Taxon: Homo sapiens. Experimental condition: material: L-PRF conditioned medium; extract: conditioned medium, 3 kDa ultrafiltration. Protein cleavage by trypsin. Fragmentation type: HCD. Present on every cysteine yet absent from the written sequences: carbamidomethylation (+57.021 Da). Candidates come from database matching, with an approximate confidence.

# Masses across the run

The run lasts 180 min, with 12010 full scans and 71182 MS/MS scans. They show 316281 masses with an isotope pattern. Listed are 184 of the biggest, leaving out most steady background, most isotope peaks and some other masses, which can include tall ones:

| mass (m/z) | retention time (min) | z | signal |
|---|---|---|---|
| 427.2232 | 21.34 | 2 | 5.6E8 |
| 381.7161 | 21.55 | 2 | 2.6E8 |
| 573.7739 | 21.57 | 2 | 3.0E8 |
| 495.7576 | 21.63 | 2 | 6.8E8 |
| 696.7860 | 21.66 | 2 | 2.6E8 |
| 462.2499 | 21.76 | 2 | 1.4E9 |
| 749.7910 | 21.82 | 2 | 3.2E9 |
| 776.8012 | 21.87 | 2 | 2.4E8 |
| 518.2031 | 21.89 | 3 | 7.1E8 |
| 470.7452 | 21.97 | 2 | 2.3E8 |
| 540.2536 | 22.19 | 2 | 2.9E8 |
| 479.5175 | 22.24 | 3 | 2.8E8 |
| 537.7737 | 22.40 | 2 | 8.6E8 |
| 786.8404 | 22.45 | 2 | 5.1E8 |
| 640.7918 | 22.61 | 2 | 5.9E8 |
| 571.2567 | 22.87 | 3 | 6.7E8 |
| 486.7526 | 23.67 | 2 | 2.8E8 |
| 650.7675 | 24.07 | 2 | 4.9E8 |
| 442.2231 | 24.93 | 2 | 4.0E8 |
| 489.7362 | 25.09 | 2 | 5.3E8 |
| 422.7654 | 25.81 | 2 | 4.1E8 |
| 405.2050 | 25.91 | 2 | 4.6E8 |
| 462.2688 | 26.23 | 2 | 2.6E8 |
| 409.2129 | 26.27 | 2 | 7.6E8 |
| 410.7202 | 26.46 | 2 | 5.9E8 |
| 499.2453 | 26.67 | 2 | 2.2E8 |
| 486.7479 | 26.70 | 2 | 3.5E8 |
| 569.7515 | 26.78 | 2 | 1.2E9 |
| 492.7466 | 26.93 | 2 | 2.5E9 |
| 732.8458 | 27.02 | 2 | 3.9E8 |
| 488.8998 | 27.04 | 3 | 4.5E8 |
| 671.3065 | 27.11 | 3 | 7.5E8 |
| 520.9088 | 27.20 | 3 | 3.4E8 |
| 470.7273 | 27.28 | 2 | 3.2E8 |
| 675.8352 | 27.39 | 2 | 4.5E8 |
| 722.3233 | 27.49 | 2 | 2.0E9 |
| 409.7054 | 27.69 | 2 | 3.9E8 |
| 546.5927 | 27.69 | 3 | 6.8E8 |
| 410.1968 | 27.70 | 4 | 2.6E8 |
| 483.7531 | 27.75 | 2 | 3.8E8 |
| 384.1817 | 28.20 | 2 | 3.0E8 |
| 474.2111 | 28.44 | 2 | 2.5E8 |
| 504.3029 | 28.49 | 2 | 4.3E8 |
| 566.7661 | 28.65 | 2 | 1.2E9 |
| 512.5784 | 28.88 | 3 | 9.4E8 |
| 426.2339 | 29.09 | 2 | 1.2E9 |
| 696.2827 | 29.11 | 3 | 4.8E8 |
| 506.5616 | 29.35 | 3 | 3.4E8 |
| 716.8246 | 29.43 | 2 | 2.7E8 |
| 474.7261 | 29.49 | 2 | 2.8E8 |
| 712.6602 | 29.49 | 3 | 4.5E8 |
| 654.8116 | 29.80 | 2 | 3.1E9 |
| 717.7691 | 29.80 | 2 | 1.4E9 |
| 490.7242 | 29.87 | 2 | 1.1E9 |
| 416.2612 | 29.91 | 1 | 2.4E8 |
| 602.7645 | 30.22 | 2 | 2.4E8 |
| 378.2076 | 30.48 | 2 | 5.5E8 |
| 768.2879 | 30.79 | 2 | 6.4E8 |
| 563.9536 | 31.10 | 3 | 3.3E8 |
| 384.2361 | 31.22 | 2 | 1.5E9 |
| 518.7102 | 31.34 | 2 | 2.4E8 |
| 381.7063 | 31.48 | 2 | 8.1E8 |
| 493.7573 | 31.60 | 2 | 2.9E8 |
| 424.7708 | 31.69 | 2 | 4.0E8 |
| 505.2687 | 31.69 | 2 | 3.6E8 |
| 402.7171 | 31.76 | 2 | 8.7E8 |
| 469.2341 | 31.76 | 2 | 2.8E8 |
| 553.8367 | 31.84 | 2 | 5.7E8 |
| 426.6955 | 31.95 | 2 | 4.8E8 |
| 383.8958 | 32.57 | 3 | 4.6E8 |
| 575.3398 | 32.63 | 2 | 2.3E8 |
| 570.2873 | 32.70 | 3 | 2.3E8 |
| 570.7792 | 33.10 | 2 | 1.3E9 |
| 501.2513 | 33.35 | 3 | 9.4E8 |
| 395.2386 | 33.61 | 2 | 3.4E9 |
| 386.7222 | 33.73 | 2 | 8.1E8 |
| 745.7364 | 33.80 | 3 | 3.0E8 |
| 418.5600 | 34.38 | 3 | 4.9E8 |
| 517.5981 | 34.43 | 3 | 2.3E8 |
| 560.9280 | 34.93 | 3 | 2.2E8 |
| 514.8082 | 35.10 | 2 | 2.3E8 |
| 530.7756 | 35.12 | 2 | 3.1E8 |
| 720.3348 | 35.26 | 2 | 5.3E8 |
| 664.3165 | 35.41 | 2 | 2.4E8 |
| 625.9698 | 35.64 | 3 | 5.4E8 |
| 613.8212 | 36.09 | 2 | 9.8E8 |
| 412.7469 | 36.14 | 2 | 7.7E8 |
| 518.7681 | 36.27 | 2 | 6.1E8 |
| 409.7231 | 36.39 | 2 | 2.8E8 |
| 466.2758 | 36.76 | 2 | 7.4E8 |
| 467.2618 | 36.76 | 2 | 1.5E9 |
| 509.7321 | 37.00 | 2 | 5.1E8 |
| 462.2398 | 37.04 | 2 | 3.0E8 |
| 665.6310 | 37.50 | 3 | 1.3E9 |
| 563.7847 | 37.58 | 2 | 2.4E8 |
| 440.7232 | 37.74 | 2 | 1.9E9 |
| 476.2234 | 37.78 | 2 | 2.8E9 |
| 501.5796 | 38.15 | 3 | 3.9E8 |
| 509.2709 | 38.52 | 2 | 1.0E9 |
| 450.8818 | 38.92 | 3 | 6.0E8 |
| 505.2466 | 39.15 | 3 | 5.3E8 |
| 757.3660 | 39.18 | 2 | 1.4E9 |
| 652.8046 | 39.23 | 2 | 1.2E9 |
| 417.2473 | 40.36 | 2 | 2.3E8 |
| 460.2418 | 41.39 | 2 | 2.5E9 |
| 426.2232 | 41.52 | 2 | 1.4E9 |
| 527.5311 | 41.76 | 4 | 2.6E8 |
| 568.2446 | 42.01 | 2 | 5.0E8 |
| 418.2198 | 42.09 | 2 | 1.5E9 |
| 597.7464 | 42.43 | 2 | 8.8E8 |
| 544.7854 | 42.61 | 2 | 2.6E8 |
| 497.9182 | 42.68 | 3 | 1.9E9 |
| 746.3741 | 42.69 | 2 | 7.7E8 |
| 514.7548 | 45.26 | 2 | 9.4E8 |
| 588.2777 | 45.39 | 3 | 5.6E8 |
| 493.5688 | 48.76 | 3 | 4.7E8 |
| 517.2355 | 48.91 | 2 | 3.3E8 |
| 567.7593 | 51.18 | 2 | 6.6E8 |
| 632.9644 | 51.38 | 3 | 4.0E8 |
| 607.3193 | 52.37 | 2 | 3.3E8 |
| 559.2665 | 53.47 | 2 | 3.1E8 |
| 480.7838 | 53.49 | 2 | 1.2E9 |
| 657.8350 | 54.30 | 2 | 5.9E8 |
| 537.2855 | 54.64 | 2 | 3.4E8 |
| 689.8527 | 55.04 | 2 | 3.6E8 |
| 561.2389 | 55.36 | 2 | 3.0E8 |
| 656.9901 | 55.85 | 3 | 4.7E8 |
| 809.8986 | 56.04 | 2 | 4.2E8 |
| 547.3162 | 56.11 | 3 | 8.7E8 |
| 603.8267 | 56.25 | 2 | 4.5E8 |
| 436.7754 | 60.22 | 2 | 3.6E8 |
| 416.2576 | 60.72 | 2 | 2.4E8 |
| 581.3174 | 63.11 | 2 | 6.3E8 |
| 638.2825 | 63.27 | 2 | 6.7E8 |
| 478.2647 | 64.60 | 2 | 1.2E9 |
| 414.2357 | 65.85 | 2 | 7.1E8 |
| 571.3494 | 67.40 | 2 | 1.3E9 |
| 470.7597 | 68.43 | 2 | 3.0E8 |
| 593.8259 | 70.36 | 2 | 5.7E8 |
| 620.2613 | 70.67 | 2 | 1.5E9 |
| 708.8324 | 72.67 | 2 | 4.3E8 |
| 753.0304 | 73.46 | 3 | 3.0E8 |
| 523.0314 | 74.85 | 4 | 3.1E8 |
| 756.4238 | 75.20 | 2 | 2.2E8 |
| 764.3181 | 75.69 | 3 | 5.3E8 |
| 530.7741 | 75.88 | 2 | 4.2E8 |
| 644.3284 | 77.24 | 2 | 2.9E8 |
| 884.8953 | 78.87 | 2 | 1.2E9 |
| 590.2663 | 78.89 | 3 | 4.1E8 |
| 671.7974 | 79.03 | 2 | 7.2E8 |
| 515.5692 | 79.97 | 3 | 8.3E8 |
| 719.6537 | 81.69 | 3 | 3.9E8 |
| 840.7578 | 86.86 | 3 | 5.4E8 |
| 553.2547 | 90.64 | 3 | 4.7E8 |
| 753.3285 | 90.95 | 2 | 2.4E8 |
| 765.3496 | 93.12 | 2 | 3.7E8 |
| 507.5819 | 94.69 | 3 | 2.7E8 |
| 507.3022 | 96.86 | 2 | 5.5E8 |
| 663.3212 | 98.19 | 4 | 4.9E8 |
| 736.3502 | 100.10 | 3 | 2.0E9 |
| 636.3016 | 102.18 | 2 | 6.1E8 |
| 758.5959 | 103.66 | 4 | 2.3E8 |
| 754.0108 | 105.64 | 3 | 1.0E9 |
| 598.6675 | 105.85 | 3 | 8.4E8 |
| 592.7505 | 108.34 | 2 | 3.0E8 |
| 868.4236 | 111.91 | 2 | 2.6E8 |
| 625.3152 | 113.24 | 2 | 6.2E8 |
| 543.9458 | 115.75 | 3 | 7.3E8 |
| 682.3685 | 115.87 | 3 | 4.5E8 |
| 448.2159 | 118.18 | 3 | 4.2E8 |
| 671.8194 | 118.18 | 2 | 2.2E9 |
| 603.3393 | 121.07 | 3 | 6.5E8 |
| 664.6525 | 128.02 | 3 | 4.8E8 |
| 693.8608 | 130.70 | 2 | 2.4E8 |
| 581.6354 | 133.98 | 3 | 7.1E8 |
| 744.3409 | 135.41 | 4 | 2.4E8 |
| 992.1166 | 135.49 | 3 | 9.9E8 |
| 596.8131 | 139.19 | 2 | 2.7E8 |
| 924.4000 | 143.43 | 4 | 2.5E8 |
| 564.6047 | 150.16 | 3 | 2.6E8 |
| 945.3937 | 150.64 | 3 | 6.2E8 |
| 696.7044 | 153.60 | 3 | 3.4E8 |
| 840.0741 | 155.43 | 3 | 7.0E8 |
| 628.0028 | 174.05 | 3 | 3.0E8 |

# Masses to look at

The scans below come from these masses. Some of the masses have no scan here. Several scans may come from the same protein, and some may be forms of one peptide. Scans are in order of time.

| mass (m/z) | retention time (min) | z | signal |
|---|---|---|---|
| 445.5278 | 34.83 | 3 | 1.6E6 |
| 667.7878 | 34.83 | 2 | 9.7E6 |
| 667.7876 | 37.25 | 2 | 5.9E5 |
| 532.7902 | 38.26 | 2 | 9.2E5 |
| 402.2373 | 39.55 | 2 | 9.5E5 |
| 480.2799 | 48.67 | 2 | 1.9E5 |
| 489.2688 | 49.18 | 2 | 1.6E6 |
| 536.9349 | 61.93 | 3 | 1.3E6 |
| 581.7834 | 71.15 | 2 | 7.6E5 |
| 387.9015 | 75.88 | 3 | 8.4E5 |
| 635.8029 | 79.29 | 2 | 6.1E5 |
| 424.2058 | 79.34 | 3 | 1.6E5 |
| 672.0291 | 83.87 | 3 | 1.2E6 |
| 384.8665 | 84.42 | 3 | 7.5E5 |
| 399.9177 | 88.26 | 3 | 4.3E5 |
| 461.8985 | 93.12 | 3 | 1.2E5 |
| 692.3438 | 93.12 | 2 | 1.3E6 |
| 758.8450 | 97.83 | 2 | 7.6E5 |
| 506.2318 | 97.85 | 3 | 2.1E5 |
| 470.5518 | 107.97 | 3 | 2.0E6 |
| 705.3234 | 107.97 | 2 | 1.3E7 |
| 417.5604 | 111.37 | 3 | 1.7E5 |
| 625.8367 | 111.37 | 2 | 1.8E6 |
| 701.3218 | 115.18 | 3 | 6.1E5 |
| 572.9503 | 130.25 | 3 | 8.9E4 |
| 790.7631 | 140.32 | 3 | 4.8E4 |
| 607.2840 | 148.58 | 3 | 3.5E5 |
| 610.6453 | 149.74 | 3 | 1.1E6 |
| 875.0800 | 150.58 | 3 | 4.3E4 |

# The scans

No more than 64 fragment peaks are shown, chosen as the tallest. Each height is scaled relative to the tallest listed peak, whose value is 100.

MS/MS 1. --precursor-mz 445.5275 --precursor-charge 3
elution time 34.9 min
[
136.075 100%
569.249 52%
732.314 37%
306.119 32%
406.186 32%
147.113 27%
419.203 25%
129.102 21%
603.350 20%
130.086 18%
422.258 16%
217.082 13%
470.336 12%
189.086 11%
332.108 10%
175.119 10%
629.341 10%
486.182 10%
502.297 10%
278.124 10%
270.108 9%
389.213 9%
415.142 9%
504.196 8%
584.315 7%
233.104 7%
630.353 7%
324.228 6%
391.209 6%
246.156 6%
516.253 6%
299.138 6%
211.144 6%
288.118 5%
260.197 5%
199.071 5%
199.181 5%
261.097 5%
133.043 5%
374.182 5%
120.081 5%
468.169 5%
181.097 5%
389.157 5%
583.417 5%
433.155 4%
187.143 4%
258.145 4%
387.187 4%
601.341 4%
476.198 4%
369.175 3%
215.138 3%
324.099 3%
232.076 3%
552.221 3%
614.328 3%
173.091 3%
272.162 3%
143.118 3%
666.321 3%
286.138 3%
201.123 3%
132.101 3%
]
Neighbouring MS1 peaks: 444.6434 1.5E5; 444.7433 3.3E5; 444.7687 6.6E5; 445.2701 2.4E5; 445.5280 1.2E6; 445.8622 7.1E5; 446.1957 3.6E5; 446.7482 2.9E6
What each peak is: y1 +R = 175.119; y2 +A = 246.156; y3 +C = 406.186; y4 +Y = 569.249; y5 +Y = 732.314; b2 +SE = 217.082; b3 +D = 332.108; b4 +T = 433.155; b5 +A = 504.196; y3-NH3 = 389.157; y4-NH3 = 552.221; b2-H2O = 199.071; b4-H2O = 415.142; b5-H2O = 486.182; a2 = 189.086; a5 = 476.198; int. TA = 173.091; int. CA = 232.076; int. DTA-H2O = 270.108; int. TAV = 272.162; int. DTA = 288.118; int. YC = 324.099; int. DTAV = 387.187; imm. C(cam) = 133.043; imm. Y = 136.075
Peptide: SEDTAVYYCAR (0.99)

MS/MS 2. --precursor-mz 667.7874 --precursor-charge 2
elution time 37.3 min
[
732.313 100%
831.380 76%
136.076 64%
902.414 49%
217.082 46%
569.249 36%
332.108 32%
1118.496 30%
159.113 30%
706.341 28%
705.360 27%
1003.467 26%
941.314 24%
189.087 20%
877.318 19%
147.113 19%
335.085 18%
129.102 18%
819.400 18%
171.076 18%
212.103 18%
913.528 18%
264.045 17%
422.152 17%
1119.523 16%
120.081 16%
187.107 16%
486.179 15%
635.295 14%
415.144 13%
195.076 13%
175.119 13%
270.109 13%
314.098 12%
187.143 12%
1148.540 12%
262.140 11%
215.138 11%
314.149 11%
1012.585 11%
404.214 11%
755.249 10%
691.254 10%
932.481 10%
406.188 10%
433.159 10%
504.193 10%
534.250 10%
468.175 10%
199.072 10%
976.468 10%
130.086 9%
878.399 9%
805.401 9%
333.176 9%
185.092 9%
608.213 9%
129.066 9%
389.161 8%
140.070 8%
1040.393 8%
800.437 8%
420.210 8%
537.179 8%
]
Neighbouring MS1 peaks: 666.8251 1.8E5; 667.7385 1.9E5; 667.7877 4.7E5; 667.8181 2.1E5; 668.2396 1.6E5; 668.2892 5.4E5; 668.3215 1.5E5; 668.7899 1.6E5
The same neutral mass as scan 1, at another charge, but 2 min later. Recurring here: that scan's b2, b3, b4, b5, y1, y3, y4 and y5.
What each peak is: y1 +R = 175.119; y3 +CA = 406.188; y4 +Y = 569.249; y5 +Y = 732.313; y6 +V = 831.380; y7 +A = 902.414; y8 +T = 1003.467; y9 +D = 1118.496; b2 +SE = 217.082; b3 +D = 332.108; b4 +T = 433.159; b5 +A = 504.193; y3-NH3 = 389.161; b2-H2O = 199.072; b3-H2O = 314.098; b4-H2O = 415.144; b5-H2O = 486.179; a2 = 189.087; imm. Y = 136.076
Peptide: SEDTAVYYCAR (0.99)

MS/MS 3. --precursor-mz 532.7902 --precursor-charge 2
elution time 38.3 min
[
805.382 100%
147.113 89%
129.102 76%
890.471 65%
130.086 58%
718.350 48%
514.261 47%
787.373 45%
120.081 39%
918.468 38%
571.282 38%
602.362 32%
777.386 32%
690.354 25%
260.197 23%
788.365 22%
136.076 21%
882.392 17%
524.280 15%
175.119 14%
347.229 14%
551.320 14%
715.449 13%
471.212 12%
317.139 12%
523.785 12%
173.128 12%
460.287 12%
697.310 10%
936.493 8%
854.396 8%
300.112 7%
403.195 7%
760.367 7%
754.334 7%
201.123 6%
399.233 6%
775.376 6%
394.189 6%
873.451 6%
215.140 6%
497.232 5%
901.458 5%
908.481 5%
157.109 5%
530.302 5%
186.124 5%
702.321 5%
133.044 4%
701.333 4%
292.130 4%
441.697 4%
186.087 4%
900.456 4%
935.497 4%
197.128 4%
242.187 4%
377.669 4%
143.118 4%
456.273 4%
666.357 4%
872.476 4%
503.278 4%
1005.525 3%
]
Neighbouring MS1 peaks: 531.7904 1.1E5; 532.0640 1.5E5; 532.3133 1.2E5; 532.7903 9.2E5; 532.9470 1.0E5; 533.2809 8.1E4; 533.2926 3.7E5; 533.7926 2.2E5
What each peak is: y1 +K = 147.113; y2 +L = 260.197; y3 +S = 347.229; y5 +GF = 551.320; b3 +RIE = 399.233; b4 +D = 514.261; b5 +G = 571.282; b6 +F = 718.350; b7 +S = 805.382; b7++ = 403.195; b8 +L = 918.468; y1-H2O = 129.102; y1-NH3 = 130.086; y2-H2O = 242.187; b4-NH3 = 497.232; b7-H2O = 787.373; b7-H2O++ = 394.189; b8-H2O = 900.456; a6 = 690.354; a7 = 777.386; a8 = 890.471; parent-H2O++ = 523.785; parent-NH3++ = 524.280; int. SL-CO = 173.128; int. SL = 201.123; int. GFS = 292.130; imm. F = 120.081
Peptide: RIEDGFSLK (0.99)

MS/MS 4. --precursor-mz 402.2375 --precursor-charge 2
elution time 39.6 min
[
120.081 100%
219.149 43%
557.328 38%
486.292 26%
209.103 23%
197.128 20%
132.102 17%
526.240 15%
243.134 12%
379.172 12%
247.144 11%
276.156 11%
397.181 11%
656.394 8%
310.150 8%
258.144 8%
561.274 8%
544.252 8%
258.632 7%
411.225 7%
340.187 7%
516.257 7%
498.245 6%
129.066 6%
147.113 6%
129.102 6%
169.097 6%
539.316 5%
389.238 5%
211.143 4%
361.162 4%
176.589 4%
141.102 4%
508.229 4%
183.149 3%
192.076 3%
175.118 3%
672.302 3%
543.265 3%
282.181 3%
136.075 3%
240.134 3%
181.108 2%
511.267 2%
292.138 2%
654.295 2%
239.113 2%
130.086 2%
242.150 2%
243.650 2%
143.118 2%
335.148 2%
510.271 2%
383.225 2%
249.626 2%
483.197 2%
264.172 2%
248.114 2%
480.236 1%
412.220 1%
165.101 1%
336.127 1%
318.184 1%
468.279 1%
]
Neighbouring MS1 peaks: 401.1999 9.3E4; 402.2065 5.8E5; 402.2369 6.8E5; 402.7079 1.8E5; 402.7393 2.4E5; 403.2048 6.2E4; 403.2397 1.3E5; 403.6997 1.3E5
What each peak is: y1 +K = 147.113; y2 +E = 276.156; y3 +L = 389.238; y4 +P = 486.292; y4++ = 243.650; y5 +A = 557.328; y6 +V = 656.394; b2 +FV = 247.144; b3 +A = 318.184; y1-H2O = 129.102; y1-NH3 = 130.086; y2-H2O = 258.144; y4-H2O = 468.279; y5-H2O = 539.316; a2 = 219.149; int. AP-CO = 141.102; int. AP = 169.097; int. PL-CO = 183.149; int. PL = 211.143; int. LE = 243.134; int. APL = 282.181; int. PLE = 340.187; int. APLE = 411.225; imm. F = 120.081
Peptide: FVAPLEK (0.99)

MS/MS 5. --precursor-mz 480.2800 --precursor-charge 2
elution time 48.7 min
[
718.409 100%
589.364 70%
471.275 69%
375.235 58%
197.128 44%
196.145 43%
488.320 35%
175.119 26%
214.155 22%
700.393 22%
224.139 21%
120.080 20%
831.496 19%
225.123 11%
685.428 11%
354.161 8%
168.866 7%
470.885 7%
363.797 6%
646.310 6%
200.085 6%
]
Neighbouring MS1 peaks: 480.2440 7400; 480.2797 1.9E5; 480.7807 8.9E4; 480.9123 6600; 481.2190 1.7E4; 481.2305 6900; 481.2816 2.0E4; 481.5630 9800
What each peak is: y1 +R = 175.119; y3 +SI = 375.235; y4 +L = 488.320; y5 +T = 589.364; y6 +E = 718.409; y7 +L = 831.496; y6-H2O = 700.393; b2-H2O = 224.139; b2-NH3 = 225.123; b3-NH3 = 354.161; a2 = 214.155; parent-H2O++ = 471.275
Peptide: QLETLSIR (0.99)

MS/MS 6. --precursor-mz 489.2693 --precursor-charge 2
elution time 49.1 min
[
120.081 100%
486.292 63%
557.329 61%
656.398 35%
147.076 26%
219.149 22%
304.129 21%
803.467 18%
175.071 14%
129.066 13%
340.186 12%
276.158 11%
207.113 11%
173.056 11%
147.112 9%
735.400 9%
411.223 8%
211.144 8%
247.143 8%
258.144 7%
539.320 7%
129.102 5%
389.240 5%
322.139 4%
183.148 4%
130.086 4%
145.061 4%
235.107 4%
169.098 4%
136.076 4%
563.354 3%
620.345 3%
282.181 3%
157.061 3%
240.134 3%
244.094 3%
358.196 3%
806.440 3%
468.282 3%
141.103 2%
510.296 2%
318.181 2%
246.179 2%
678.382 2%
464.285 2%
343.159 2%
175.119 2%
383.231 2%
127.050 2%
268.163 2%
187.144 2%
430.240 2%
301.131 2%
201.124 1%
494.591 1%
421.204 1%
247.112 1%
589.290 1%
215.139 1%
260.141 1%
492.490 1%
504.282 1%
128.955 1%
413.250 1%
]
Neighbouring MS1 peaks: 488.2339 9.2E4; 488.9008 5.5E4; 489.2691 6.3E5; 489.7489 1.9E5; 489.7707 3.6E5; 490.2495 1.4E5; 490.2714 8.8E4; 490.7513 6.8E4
Against scan 4, the neutral mass is about 174.06 Da heavier. Recurring here: scan 4's y1, y2, y3, y4, y5 and y6. Shifted by that mass: that scan's b2 to 421.204 (b4 here).
What each peak is: y1 +K = 147.112; y2 +E = 276.158; y3 +L = 389.240; y4 +P = 486.292; y5 +A = 557.329; y6 +V = 656.398; y7 +F = 803.467; b2 +SS = 175.071; b3 +F = 322.139; b4 +V = 421.204; y1-H2O = 129.102; y1-NH3 = 130.086; y2-H2O = 258.144; y4-H2O = 468.282; y5-H2O = 539.320; b2-H2O = 157.061; b3-H2O = 304.129; a2 = 147.076; int. AP-CO = 141.103; int. AP = 169.098; int. PL-CO = 183.148; int. SF-CO = 207.113; int. PL = 211.144; int. FV-CO = 219.149; int. SF = 235.107; int. FV = 247.143; int. APL = 282.181; int. FVA = 318.181; int. PLE = 340.186; int. APLE = 411.223; imm. F = 120.081
Peptide: SSFVAPLEK (0.99)

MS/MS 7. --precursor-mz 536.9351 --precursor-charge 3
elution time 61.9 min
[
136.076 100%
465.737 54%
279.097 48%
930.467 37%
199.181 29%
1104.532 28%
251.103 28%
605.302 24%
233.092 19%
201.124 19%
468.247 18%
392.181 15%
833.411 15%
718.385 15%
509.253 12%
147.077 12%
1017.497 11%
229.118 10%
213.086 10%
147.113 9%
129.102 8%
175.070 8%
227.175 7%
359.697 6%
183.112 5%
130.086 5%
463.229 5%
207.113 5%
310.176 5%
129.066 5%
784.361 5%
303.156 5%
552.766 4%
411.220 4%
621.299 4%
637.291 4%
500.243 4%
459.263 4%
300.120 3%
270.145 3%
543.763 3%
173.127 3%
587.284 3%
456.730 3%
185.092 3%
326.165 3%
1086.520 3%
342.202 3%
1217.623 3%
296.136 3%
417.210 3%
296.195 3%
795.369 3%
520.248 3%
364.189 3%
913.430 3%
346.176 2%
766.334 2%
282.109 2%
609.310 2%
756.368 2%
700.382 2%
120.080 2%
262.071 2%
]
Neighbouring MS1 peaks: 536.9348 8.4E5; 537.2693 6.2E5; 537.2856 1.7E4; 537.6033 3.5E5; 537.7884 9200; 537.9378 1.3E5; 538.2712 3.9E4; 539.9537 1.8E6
What each peak is: y1 +K = 147.113; y2 +Y = 310.176; y3 +T = 411.220; y4 +G = 468.247; y5 +H = 605.302; y5++ = 303.156; y6 +I = 718.385; y6++ = 359.697; y7 +D = 833.411; y7++ = 417.210; y8 +P = 930.467; y8++ = 465.737; y9 +S = 1017.497; y9++ = 509.253; y10 +S = 1104.532; y10++ = 552.766; y11 +I = 1217.623; y11++ = 609.310; b2 +YD = 279.097; b3 +L = 392.181; y1-H2O = 129.102; y1-NH3 = 130.086; y2-NH3++ = 147.077; y6-H2O = 700.382; y8-H2O++ = 456.730; y9-H2O++ = 500.243; y10-H2O = 1086.520; y10-H2O++ = 543.763; a2 = 251.103; a3 = 364.189; int. IS-CO = 173.127; int. SS = 175.070; int. IS-H2O = 183.112; int. SP = 185.092; int. LI-CO = 199.181; int. IS = 201.124; int. PD = 213.086; int. LI = 227.175; int. DL = 229.118; int. SPD-H2O = 282.109; int. HGT = 296.136; int. SPD = 300.120; int. DLI = 342.202; int. PDIH = 463.229; int. PDIHG = 520.248; int. PDIHGT = 621.299; imm. Y = 136.076
Peptide: YDLISSPDIHGTYK (0.99)

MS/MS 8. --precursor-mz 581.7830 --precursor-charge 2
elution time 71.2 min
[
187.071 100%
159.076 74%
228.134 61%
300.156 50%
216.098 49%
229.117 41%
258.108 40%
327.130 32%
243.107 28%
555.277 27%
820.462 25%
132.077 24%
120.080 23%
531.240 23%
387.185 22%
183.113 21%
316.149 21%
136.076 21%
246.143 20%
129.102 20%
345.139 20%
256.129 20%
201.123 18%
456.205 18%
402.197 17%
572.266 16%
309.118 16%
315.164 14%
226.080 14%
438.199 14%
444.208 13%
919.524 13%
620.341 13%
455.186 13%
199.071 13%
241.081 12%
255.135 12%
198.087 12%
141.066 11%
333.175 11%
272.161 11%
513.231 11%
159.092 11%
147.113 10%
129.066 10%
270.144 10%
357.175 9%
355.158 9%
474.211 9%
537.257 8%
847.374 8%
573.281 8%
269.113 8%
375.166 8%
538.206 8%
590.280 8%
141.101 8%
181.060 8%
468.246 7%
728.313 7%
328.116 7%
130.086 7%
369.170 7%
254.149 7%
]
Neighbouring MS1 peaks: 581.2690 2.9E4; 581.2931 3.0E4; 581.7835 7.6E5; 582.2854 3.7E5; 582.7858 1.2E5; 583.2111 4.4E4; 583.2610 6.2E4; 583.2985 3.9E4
What each peak is: y2 +QV = 246.143; y3 +S = 333.175; y5 +QE = 590.280; b2 +DA = 187.071; b3 +L = 300.156; b4 +S = 387.185; b5 +S = 474.211; b6 +V = 573.281; y2-H2O = 228.134; y2-NH3 = 229.117; y3-H2O = 315.164; y3-NH3 = 316.149; y4-H2O = 444.208; y5-H2O = 572.266; b4-H2O = 369.170; b5-H2O = 456.205; b6-H2O = 555.277; a2 = 159.076; a3 = 272.161; int. QES-H2O = 327.130; int. QES = 345.139; int. VQE = 357.175; int. SSVQ = 402.197
Peptide: DALSSVQESQV (0.99)

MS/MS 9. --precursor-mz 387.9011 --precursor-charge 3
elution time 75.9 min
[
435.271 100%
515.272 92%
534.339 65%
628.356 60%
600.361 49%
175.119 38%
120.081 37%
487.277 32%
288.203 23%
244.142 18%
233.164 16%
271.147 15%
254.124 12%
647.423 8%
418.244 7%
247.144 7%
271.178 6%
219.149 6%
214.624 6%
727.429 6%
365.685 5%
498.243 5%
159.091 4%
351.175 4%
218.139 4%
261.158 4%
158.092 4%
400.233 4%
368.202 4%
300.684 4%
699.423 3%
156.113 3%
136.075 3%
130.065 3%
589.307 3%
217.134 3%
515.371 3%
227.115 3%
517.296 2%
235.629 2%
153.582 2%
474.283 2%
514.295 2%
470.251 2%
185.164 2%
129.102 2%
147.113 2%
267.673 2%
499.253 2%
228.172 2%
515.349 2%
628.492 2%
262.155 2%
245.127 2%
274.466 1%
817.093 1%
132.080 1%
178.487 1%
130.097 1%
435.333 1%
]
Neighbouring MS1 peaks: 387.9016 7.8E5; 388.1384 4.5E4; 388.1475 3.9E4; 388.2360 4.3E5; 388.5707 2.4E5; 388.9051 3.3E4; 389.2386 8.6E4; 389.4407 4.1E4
What each peak is: y1 +R = 175.119; y2 +I = 288.203; y3 +F = 435.271; y3++ = 218.139; y4 +V = 534.339; y4++ = 267.673; y5 +L = 647.423; b3 +NRP = 368.202; b4 +F = 515.272; b5 +L = 628.356; b6 +V = 727.429; y1-NH3 = 158.092; y2-NH3 = 271.178; y3-NH3 = 418.244; b2-NH3 = 254.124; b3-NH3 = 351.175; b4-NH3 = 498.243; a4 = 487.277; a5 = 600.361; int. PF-CO = 217.134; int. VF-CO = 219.149; int. FL-CO = 233.164; int. PF = 245.127; int. VF = 247.144; int. FL = 261.158; imm. F = 120.081
Peptide: NRPFLVFIR (0.99)

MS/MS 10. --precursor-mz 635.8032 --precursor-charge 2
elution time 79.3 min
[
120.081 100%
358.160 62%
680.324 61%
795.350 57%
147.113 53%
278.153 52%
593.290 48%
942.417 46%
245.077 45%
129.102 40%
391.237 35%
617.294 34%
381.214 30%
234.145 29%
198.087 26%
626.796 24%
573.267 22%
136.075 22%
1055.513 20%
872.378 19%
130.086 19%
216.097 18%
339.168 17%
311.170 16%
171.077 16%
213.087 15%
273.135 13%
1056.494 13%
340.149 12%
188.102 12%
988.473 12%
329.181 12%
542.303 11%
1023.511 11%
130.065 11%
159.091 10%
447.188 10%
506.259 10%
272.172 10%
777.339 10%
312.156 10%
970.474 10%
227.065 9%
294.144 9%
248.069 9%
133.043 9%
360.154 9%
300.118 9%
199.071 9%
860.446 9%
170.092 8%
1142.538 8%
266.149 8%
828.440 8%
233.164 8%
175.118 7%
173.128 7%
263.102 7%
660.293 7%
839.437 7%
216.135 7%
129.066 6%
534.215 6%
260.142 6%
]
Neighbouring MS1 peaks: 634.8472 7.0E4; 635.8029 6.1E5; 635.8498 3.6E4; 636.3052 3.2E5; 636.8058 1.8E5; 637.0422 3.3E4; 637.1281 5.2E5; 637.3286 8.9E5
What each peak is: y1 +K = 147.113; y2 +S = 234.145; y3 +F = 381.214; y5 +PD = 593.290; y6 +S = 680.324; y7 +D = 795.350; y8 +F = 942.417; y9 +L = 1055.513; y10 +S = 1142.538; b2 +QS = 216.097; b3 +L = 329.181; y1-H2O = 129.102; y1-NH3 = 130.086; y2-H2O = 216.135; y7-H2O = 777.339; b2-H2O = 198.087; b2-NH3 = 199.071; b3-H2O = 311.170; b3-NH3 = 312.156; b5-H2O = 573.267; b6-H2O = 660.293; b8-H2O = 872.378; a2 = 188.102; parent-H2O++ = 626.796; int. PD = 213.087; int. FD = 263.102; int. DSP = 300.118; int. PDF = 360.154; int. FDSP = 447.188; imm. F = 120.081
Peptide: QSLFDSPDFSK (0.99)

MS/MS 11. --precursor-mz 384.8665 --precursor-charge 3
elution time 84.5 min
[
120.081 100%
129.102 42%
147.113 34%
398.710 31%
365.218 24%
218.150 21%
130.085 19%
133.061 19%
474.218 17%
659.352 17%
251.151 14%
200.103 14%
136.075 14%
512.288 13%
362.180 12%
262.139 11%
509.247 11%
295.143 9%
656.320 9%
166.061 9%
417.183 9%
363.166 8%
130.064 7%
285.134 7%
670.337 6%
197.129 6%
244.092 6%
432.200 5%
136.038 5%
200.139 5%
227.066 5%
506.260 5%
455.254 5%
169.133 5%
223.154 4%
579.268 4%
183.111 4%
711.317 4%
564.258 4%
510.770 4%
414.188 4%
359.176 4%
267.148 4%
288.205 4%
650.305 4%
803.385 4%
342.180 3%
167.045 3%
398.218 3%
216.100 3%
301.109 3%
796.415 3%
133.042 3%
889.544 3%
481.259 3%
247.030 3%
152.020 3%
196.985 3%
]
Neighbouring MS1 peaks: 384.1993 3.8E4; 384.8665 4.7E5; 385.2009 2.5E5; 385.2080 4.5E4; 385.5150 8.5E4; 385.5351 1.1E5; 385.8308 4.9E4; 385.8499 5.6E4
What each peak is: y1 +K = 147.113; y2 +A = 218.150; y3 +F = 365.218; y3++ = 183.111; y4 +F = 512.288; y5 +F = 659.352; y6 +H = 796.415; y6++ = 398.710; y7++ +I = 455.254; b2 +DQ = 244.092; y1-H2O = 129.102; y1-NH3 = 130.085; y2-H2O = 200.139; y8-NH3++ = 510.770; b2-NH3 = 227.066; a2 = 216.100; int. IH-CO = 223.154; int. IH = 251.151; int. FF-CO = 267.148; int. HF = 285.134; int. FF = 295.143; int. IHF = 398.218; int. HFF = 432.200; int. HFFF = 579.268; imm. F = 120.081
Peptide: DQIHFFFAK (0.99)

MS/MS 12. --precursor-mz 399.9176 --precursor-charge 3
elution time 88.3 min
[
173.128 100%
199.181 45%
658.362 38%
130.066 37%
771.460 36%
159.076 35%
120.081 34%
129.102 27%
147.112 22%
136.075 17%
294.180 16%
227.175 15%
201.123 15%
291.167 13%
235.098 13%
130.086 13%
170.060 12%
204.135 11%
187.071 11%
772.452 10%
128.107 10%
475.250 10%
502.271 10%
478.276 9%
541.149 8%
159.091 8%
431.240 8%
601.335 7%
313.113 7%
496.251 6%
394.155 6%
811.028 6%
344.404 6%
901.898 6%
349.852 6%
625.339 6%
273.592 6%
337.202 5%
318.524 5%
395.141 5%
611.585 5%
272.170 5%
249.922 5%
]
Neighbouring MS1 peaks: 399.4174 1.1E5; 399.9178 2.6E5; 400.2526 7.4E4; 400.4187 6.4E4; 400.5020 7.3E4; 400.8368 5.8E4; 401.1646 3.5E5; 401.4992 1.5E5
What each peak is: y1 +K = 147.112; y2 +F = 294.180; y3 +H = 431.240; y4 +A = 502.271; y5 +V = 601.335; y6 +G = 658.362; y7 +L = 771.460; b2 +SI = 201.123; y1-H2O = 129.102; y1-NH3 = 130.086; a2 = 173.128; int. IL-CO = 199.181; int. IL = 227.175; imm. F = 120.081
Peptide: SILLLGVAHFK (0.99)

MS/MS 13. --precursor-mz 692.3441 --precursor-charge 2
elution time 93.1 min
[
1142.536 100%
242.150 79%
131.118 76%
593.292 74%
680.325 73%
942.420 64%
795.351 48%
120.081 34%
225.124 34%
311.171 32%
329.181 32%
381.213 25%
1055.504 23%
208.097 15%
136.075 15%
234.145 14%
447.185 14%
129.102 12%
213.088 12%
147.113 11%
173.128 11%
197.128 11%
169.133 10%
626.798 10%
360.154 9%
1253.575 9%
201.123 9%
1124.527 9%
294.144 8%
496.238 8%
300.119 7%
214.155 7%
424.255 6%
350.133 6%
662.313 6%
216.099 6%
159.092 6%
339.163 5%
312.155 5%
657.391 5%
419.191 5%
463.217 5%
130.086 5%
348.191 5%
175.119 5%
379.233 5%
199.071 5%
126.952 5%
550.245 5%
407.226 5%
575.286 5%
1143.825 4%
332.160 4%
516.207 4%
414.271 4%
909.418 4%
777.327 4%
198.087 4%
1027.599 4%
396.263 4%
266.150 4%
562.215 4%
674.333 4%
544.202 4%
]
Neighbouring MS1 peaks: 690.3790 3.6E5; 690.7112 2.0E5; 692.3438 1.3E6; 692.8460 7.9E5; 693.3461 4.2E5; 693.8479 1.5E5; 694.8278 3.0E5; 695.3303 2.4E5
Compared with scan 10, this peptide measures about 113.08 Da heavier. Shared peaks include that scan's y2, y3, y5, y6, y7, y8, y9 and y10. Shifted by that mass: scan 10's b2 to 329.181 (b3 here).
What each peak is: y1 +K = 147.113; y2 +S = 234.145; y3 +F = 381.213; y4 +D = 496.238; y5 +P = 593.292; y6 +S = 680.325; y7 +D = 795.351; y8 +F = 942.420; y9 +L = 1055.504; y10 +S = 1142.536; b2 +LQ = 242.150; b3 +S = 329.181; y1-H2O = 129.102; y1-NH3 = 130.086; y5-H2O = 575.286; y6-H2O = 662.313; y10-H2O = 1124.527; y11-NH3 = 1253.575; y11-H2O++ = 626.798; b2-NH3 = 225.124; b3-H2O = 311.171; b3-NH3 = 312.155; b4-H2O = 424.255; a2 = 214.155; int. SL-CO = 173.128; int. QS-H2O = 198.087; int. SL = 201.123; int. PD = 213.088; int. QS = 216.099; int. DSP = 300.119; int. SLF = 348.191; int. FDS = 350.133; int. PDF = 360.154; int. FDSP = 447.185; int. SLFD = 463.217; imm. F = 120.081
Peptide: LQSLFDSPDFSK (0.99)

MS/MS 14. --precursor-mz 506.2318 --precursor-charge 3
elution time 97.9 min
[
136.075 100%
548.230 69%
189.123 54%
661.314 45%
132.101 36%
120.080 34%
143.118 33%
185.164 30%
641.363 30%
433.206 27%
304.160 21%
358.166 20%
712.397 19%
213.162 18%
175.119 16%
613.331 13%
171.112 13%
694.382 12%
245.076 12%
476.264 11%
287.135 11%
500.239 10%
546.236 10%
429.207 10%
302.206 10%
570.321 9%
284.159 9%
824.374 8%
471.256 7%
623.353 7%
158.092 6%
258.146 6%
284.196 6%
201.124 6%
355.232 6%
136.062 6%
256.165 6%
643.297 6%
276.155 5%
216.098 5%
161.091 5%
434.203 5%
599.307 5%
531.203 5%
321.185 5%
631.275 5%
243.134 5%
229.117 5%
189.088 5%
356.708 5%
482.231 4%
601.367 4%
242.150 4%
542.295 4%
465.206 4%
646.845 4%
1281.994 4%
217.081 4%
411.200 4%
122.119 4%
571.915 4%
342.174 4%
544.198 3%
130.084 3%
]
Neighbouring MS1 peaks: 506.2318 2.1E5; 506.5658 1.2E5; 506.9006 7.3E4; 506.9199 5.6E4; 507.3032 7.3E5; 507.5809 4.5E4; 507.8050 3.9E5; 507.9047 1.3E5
What each peak is: y1 +R = 175.119; y2 +E = 304.160; y3 +E = 433.206; y4 +D = 548.230; y5 +L = 661.314; y6 +Y = 824.374; b2 +TS = 189.088; b5 +LED = 546.236; y1-NH3 = 158.092; y2-NH3 = 287.135; y4-NH3 = 531.203; y5-H2O = 643.297; b3-H2O = 284.159; a2 = 161.091; int. SL = 201.124; int. ED-CO = 217.081; int. LD = 229.117; int. LE = 243.134; int. ED = 245.076; imm. F = 120.080; imm. Y = 136.075
Peptide: TSLEDFYLDEER (0.99)

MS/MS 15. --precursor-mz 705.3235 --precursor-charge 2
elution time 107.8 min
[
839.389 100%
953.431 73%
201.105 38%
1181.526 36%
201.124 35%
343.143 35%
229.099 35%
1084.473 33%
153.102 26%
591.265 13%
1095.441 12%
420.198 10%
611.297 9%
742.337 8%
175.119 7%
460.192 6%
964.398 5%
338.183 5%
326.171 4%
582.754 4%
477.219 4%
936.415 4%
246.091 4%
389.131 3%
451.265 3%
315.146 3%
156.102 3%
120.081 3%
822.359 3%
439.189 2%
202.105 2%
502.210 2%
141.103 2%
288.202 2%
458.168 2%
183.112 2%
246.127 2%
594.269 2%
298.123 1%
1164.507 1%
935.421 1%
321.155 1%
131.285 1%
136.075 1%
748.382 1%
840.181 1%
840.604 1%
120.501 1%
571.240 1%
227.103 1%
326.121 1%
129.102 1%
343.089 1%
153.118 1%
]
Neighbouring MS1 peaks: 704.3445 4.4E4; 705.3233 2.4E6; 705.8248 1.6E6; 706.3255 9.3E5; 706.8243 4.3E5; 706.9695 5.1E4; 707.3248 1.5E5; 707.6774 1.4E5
What each peak is: y1 +R = 175.119; y2 +Y = 338.183; y3 +I = 451.265; y4 +C = 611.297; y5 +M = 742.337; y6 +P = 839.389; y6++ = 420.198; y7 +N = 953.431; y7++ = 477.219; y8 +M = 1084.473; y9 +P = 1181.526; y9++ = 591.265; b3 +DIP = 326.171; y2-NH3 = 321.155; y4-NH3 = 594.269; y6-NH3 = 822.359; y9-NH3 = 1164.507; y9-NH3++ = 582.754; a2 = 201.124; int. PM-CO = 201.105; int. PM = 229.099; int. MN = 246.091; int. PMN = 343.143; int. PMC = 389.131; int. PMNPM = 571.240; imm. Y = 136.075
Peptide: DIPMNPMCIYR (0.99)

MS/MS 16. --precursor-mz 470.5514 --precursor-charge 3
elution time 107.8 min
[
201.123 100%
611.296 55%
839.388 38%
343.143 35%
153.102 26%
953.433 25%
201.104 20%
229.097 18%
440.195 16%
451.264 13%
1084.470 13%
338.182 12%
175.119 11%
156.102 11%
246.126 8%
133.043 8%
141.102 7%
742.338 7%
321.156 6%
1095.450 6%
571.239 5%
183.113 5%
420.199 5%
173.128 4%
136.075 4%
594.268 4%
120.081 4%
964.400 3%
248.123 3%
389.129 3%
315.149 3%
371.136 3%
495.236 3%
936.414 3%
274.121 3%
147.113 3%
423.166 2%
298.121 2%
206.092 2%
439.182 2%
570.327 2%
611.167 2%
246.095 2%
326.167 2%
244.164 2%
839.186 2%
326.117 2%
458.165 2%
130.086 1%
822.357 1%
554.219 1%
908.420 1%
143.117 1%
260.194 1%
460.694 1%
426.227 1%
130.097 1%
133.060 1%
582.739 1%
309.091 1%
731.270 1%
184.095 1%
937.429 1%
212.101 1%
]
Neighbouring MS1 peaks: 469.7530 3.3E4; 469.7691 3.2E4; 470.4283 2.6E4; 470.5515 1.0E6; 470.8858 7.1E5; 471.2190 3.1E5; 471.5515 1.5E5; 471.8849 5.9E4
Same neutral mass as scan 15, at another charge and at about the same time. Recurring here: that scan's y2, y3, y4, y5, y6, y6++, y7 and y8.
What each peak is: y1 +R = 175.119; y2 +Y = 338.182; y3 +I = 451.264; y4 +C = 611.296; y5 +M = 742.338; y6 +P = 839.388; y6++ = 420.199; y7 +N = 953.433; y8 +M = 1084.470; b3 +DIP = 326.167; y2-NH3 = 321.156; y4-NH3 = 594.268; y6-NH3 = 822.357; y7-NH3 = 936.414; a2 = 201.123; int. NP = 212.101; int. CI-CO = 246.126; int. CI = 274.121; int. PMN = 343.143; int. PMC = 389.129; int. PMNP = 440.195; int. PMNPM = 571.239; int. PMNPMC = 731.270; imm. C(cam) = 133.043; imm. Y = 136.075
Peptide: DIPMNPMCIYR (0.99)

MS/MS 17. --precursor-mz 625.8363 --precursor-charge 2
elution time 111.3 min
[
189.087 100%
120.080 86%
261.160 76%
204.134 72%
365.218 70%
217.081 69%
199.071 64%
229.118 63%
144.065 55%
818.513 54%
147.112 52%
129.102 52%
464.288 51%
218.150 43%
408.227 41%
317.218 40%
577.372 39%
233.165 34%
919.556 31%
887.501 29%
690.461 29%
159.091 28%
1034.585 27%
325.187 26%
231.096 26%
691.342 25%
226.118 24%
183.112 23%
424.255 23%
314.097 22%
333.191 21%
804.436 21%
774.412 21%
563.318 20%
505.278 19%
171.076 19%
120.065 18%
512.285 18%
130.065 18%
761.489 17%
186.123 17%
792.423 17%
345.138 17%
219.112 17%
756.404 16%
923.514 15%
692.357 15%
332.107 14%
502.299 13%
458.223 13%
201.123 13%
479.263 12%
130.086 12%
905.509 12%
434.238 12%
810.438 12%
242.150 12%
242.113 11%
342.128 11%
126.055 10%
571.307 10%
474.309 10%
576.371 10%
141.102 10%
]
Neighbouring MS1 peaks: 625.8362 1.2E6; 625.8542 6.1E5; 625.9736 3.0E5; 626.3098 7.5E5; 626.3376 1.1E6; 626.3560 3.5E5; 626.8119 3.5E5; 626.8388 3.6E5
What each peak is: y1 +K = 147.112; y2 +G = 204.134; y3 +I = 317.218; y4 +F = 464.288; y5 +L = 577.372; y6 +L = 690.461; y7 +A = 761.489; y8 +G = 818.513; y9 +T = 919.556; y10 +D = 1034.585; b2 +DT = 217.081; b3 +D = 332.107; y1-H2O = 129.102; y1-NH3 = 130.086; y2-H2O = 186.123; b2-H2O = 199.071; b3-H2O = 314.097; a2 = 189.087; int. LF-CO = 233.165; int. GAL = 242.150; int. LF = 261.160; int. DTGA = 345.138; imm. F = 120.080
Peptide: DTDTGALLFIGK (0.99)

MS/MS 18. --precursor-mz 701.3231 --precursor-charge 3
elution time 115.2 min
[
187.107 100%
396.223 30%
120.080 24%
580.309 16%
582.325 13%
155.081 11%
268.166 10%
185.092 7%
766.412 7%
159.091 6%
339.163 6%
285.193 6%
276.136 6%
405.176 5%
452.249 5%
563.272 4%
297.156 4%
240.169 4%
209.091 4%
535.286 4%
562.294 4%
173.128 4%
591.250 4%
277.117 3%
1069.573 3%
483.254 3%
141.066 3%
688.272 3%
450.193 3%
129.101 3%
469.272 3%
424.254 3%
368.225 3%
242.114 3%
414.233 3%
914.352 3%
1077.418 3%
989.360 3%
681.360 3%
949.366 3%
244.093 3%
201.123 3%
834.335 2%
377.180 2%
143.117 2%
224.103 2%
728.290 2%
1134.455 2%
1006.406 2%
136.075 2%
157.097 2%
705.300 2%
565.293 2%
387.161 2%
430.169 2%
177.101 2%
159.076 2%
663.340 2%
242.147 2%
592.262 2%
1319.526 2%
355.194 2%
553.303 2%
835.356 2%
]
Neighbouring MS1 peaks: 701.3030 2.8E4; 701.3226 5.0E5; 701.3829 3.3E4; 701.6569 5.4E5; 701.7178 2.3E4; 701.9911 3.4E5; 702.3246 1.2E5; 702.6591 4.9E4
What each peak is: y2 +PA = 187.107; y6 = 582.325; y8 +PS = 766.412; b3 +AGF = 276.136; b4 +E = 405.176; b5 +W = 591.250; b6 +N = 705.300; b7 +E = 834.335; b8 +D = 949.366; b9 +G = 1006.406; b10 +A = 1077.418; b11 +G = 1134.455; y3-H2O = 297.156; y6-NH3 = 565.293; b4-H2O = 387.161; b6-NH3 = 688.272; b9-NH3 = 989.360; b13-NH3 = 1319.526; a4 = 377.180; int. GT-H2O = 141.066; int. PG = 155.081; int. PS-CO = 157.097; int. GT = 159.076; int. PS = 185.092; int. SPG-H2O = 224.103; int. SPG = 242.114; int. LQ = 242.147; int. NE = 244.093; int. PGL = 268.166; int. FE = 277.117; int. SPGL = 355.194; int. PGLQ = 396.223; int. EWN = 430.169; int. PSPGL = 452.249; int. PSPGLQ = 580.309; imm. F = 120.080; imm. W = 159.091
Peptide: AGFEWNEDGAGTTPSPGLQPA (0.99)

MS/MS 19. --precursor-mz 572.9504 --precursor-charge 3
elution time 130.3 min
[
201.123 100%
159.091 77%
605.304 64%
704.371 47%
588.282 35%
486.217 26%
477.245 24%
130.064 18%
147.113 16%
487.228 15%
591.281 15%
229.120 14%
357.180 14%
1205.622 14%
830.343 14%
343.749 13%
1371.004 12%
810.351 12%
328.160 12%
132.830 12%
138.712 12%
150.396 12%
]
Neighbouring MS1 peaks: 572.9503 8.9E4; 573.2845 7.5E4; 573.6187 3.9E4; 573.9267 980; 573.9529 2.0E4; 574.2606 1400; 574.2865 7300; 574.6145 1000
What each peak is: y1 +K = 147.113; y4 +AQM = 477.245; y5 +Q = 605.304; y6 +V = 704.371; b2 +DL = 229.120; b3 +Q = 357.180; b4 +E = 486.217; y5-NH3 = 588.282; b7-NH3 = 810.351; a2 = 201.123; int. QAQ = 328.160; imm. W = 159.091
Peptide: DLQEINNWVQAQMK (0.99)

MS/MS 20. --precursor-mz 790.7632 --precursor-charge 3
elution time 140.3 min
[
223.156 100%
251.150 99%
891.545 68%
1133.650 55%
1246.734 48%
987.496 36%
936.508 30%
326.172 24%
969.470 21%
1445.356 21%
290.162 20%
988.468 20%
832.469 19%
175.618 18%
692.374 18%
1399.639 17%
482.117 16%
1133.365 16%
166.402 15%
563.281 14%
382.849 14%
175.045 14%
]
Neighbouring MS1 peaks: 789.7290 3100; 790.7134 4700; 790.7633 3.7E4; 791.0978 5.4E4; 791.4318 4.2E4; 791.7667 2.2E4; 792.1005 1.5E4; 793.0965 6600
What each peak is: y7 = 891.545; y9 +NQ = 1133.650; y10 +L = 1246.734; y15++ = 936.508; b2 +HL = 251.150; b8 = 987.496; a2 = 223.156; int. PLD = 326.172
Peptide: HLTFPLDYHLNQPFIFVLR (0.90)

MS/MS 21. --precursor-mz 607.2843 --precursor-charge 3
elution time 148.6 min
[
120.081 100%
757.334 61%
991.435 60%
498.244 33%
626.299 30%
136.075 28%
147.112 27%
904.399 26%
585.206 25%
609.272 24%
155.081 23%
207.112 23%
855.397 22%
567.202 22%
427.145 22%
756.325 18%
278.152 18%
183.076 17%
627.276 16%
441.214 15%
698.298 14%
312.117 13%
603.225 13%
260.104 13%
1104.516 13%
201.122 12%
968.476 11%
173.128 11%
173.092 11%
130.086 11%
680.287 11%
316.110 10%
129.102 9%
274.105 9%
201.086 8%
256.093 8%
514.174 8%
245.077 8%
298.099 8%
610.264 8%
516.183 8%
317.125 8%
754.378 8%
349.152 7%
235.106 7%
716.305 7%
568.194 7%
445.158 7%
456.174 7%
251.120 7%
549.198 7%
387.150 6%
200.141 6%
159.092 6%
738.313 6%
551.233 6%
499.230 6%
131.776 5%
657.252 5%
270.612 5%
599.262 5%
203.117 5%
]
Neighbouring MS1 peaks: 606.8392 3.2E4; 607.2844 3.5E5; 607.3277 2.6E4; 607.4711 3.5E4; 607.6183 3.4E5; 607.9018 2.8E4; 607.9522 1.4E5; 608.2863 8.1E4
What each peak is: y1 +K = 147.112; y2 +M = 278.152; y3 +Y = 441.214; y4 +G = 498.244; y5 +Q = 626.299; y6 +M = 757.334; y7 +F = 904.399; y8 +S = 991.435; y9 +L = 1104.516; b2 +EA = 201.086; b4 +ED = 445.158; b6 +AS = 603.225; b7 +L = 716.305; y1-H2O = 129.102; y1-NH3 = 130.086; y5-NH3 = 609.272; b2-H2O = 183.076; b3-H2O = 312.117; b4-H2O = 427.145; b6-H2O = 585.206; b7-H2O = 698.298; a2 = 173.092; int. SL-CO = 173.128; int. SL = 201.122; int. SF-CO = 207.112; int. SF = 235.106; int. ED = 245.077; int. DAS-H2O = 256.093; int. MQ = 260.104; int. DAS = 274.105; int. MQG = 317.125; int. QGY = 349.152; int. AEDA = 387.150; imm. F = 120.081; imm. Y = 136.075
Peptide: EAEDASLLSFMQGYMK (0.90)

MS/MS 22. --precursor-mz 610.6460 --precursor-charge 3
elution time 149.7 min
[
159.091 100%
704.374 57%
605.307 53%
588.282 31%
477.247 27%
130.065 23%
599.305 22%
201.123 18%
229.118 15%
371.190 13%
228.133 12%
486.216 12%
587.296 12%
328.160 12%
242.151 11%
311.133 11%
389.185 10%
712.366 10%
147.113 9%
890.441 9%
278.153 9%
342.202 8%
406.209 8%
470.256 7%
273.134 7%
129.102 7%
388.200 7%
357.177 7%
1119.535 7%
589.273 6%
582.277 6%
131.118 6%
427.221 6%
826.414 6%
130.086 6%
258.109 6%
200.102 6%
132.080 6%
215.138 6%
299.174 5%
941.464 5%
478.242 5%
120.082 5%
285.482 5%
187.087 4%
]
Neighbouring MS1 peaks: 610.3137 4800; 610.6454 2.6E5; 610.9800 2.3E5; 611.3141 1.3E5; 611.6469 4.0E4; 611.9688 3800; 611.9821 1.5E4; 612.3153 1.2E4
Relative to scan 19, the neutral mass is about 113.09 Da heavier. Shared peaks include that scan's y1, y4, y5 and y6. Shifted by that mass: that scan's b2 to 342.202 (b3 here), b3 to 470.256 (b4 here), b4 to 599.305 (b5 here).
What each peak is: y1 +K = 147.113; y2 +M = 278.153; y3 +Q = 406.209; y4 +A = 477.247; y5 +Q = 605.307; y6 +V = 704.374; y7 +W = 890.441; b2 +LD = 229.118; b3 +L = 342.202; b4 +Q = 470.256; b5 +E = 599.305; y1-H2O = 129.102; y1-NH3 = 130.086; y3-H2O = 388.200; y3-NH3 = 389.185; y5-NH3 = 588.282; b5-NH3 = 582.277; a2 = 201.123; int. QA = 200.102; int. IN = 228.133; int. LQ = 242.151; int. QE = 258.109; int. QAQ = 328.160; int. DLQ = 357.177; int. LQE = 371.190; int. DLQE = 486.216; imm. W = 159.091
Peptide: LDLQEINNWVQAQMK (0.99)

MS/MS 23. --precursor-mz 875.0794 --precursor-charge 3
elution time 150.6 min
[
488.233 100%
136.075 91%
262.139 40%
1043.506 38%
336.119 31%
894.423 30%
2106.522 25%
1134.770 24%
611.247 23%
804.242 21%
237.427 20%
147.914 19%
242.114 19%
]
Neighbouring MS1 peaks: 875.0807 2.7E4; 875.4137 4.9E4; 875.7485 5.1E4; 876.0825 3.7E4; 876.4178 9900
What each peak is: y2 +DK = 262.139; y4 +PE = 488.233; y8 = 1043.506; b3 +YGD = 336.119; int. PGS = 242.114; imm. Y = 136.075
Peptide: YGDPGSLFGFSLAMHWQLQPEDK (0.60)

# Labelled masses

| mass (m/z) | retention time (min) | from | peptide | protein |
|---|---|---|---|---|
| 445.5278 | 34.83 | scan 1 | SEDTAVYYCAR | IGHV1-69D (or a close relative) |
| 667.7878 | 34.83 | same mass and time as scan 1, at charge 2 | SEDTAVYYCAR | IGHV1-69D (or a close relative) |
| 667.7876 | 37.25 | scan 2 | SEDTAVYYCAR | IGHV1-69D (or a close relative) |
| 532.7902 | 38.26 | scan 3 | RIEDGFSLK | SERPINC1 |
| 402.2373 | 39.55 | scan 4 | FVAPLEK | SERPINF1 |
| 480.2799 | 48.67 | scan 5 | QLETLSIR | SNRPD1 |
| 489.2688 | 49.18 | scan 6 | SSFVAPLEK | SERPINF1 |
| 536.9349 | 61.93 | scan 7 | YDLISSPDIHGTYK | SERPINF1 |
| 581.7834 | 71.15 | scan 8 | DALSSVQESQV | APOC3 |
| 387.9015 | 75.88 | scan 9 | NRPFLVFIR | SERPINC1 |
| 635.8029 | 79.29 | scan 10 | QSLFDSPDFSK | SERPINF1 |
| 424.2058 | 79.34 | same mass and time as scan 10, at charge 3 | QSLFDSPDFSK | SERPINF1 |
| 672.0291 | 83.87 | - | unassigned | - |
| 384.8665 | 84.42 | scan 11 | DQIHFFFAK | SERPINC1 |
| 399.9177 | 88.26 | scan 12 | SILLLGVAHFK | SERPINF1 |
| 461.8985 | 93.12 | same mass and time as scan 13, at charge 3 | LQSLFDSPDFSK | SERPINF1 |
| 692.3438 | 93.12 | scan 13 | LQSLFDSPDFSK | SERPINF1 |
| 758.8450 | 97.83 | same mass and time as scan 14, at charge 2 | TSLEDFYLDEER | SERPINF1 |
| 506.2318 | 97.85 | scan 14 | TSLEDFYLDEER | SERPINF1 |
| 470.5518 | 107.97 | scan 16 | DIPMNPMCIYR | SERPINC1 |
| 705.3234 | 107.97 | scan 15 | DIPMNPMCIYR | SERPINC1 |
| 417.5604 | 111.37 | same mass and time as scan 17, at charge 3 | DTDTGALLFIGK | SERPINF1 |
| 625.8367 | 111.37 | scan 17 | DTDTGALLFIGK | SERPINF1 |
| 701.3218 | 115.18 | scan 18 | AGFEWNEDGAGTTPSPGLQPA | SERPINF1 |
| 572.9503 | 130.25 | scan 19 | DLQEINNWVQAQMK | SERPINF1 |
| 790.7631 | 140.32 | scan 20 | HLTFPLDYHLNQPFIFVLR | SERPINF1 |
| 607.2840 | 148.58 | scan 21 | EAEDASLLSFMQGYMK | APOC3 |
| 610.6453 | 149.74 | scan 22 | LDLQEINNWVQAQMK | SERPINF1 |
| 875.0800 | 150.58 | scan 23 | YGDPGSLFGFSLAMHWQLQPEDK (uncertain) | ITGA6, if the peptide is right |

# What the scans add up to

- Scans 3, 9, 11, 15 and 16: 4 peptides of Antithrombin-III (SERPINC1, P01008). These scans cover residues 46-56, 149-157, 356-364 and 437-445 of its 464 residues.
- Scans 4, 6, 7, 10, 12, 13, 14, 17, 18, 19, 20 and 22: 12 peptides of Pigment epithelium-derived factor (SERPINF1, P36955). These scans cover residues 110-123, 152-160, 175-189, 204-214, 226-237, 334-345 and 360-411 of its 418 residues.
- Scans 8 and 21: 2 peptides of Apolipoprotein C-III (APOC3, P02656). These scans cover residues 22-37 and 45-55 of its 99 residues.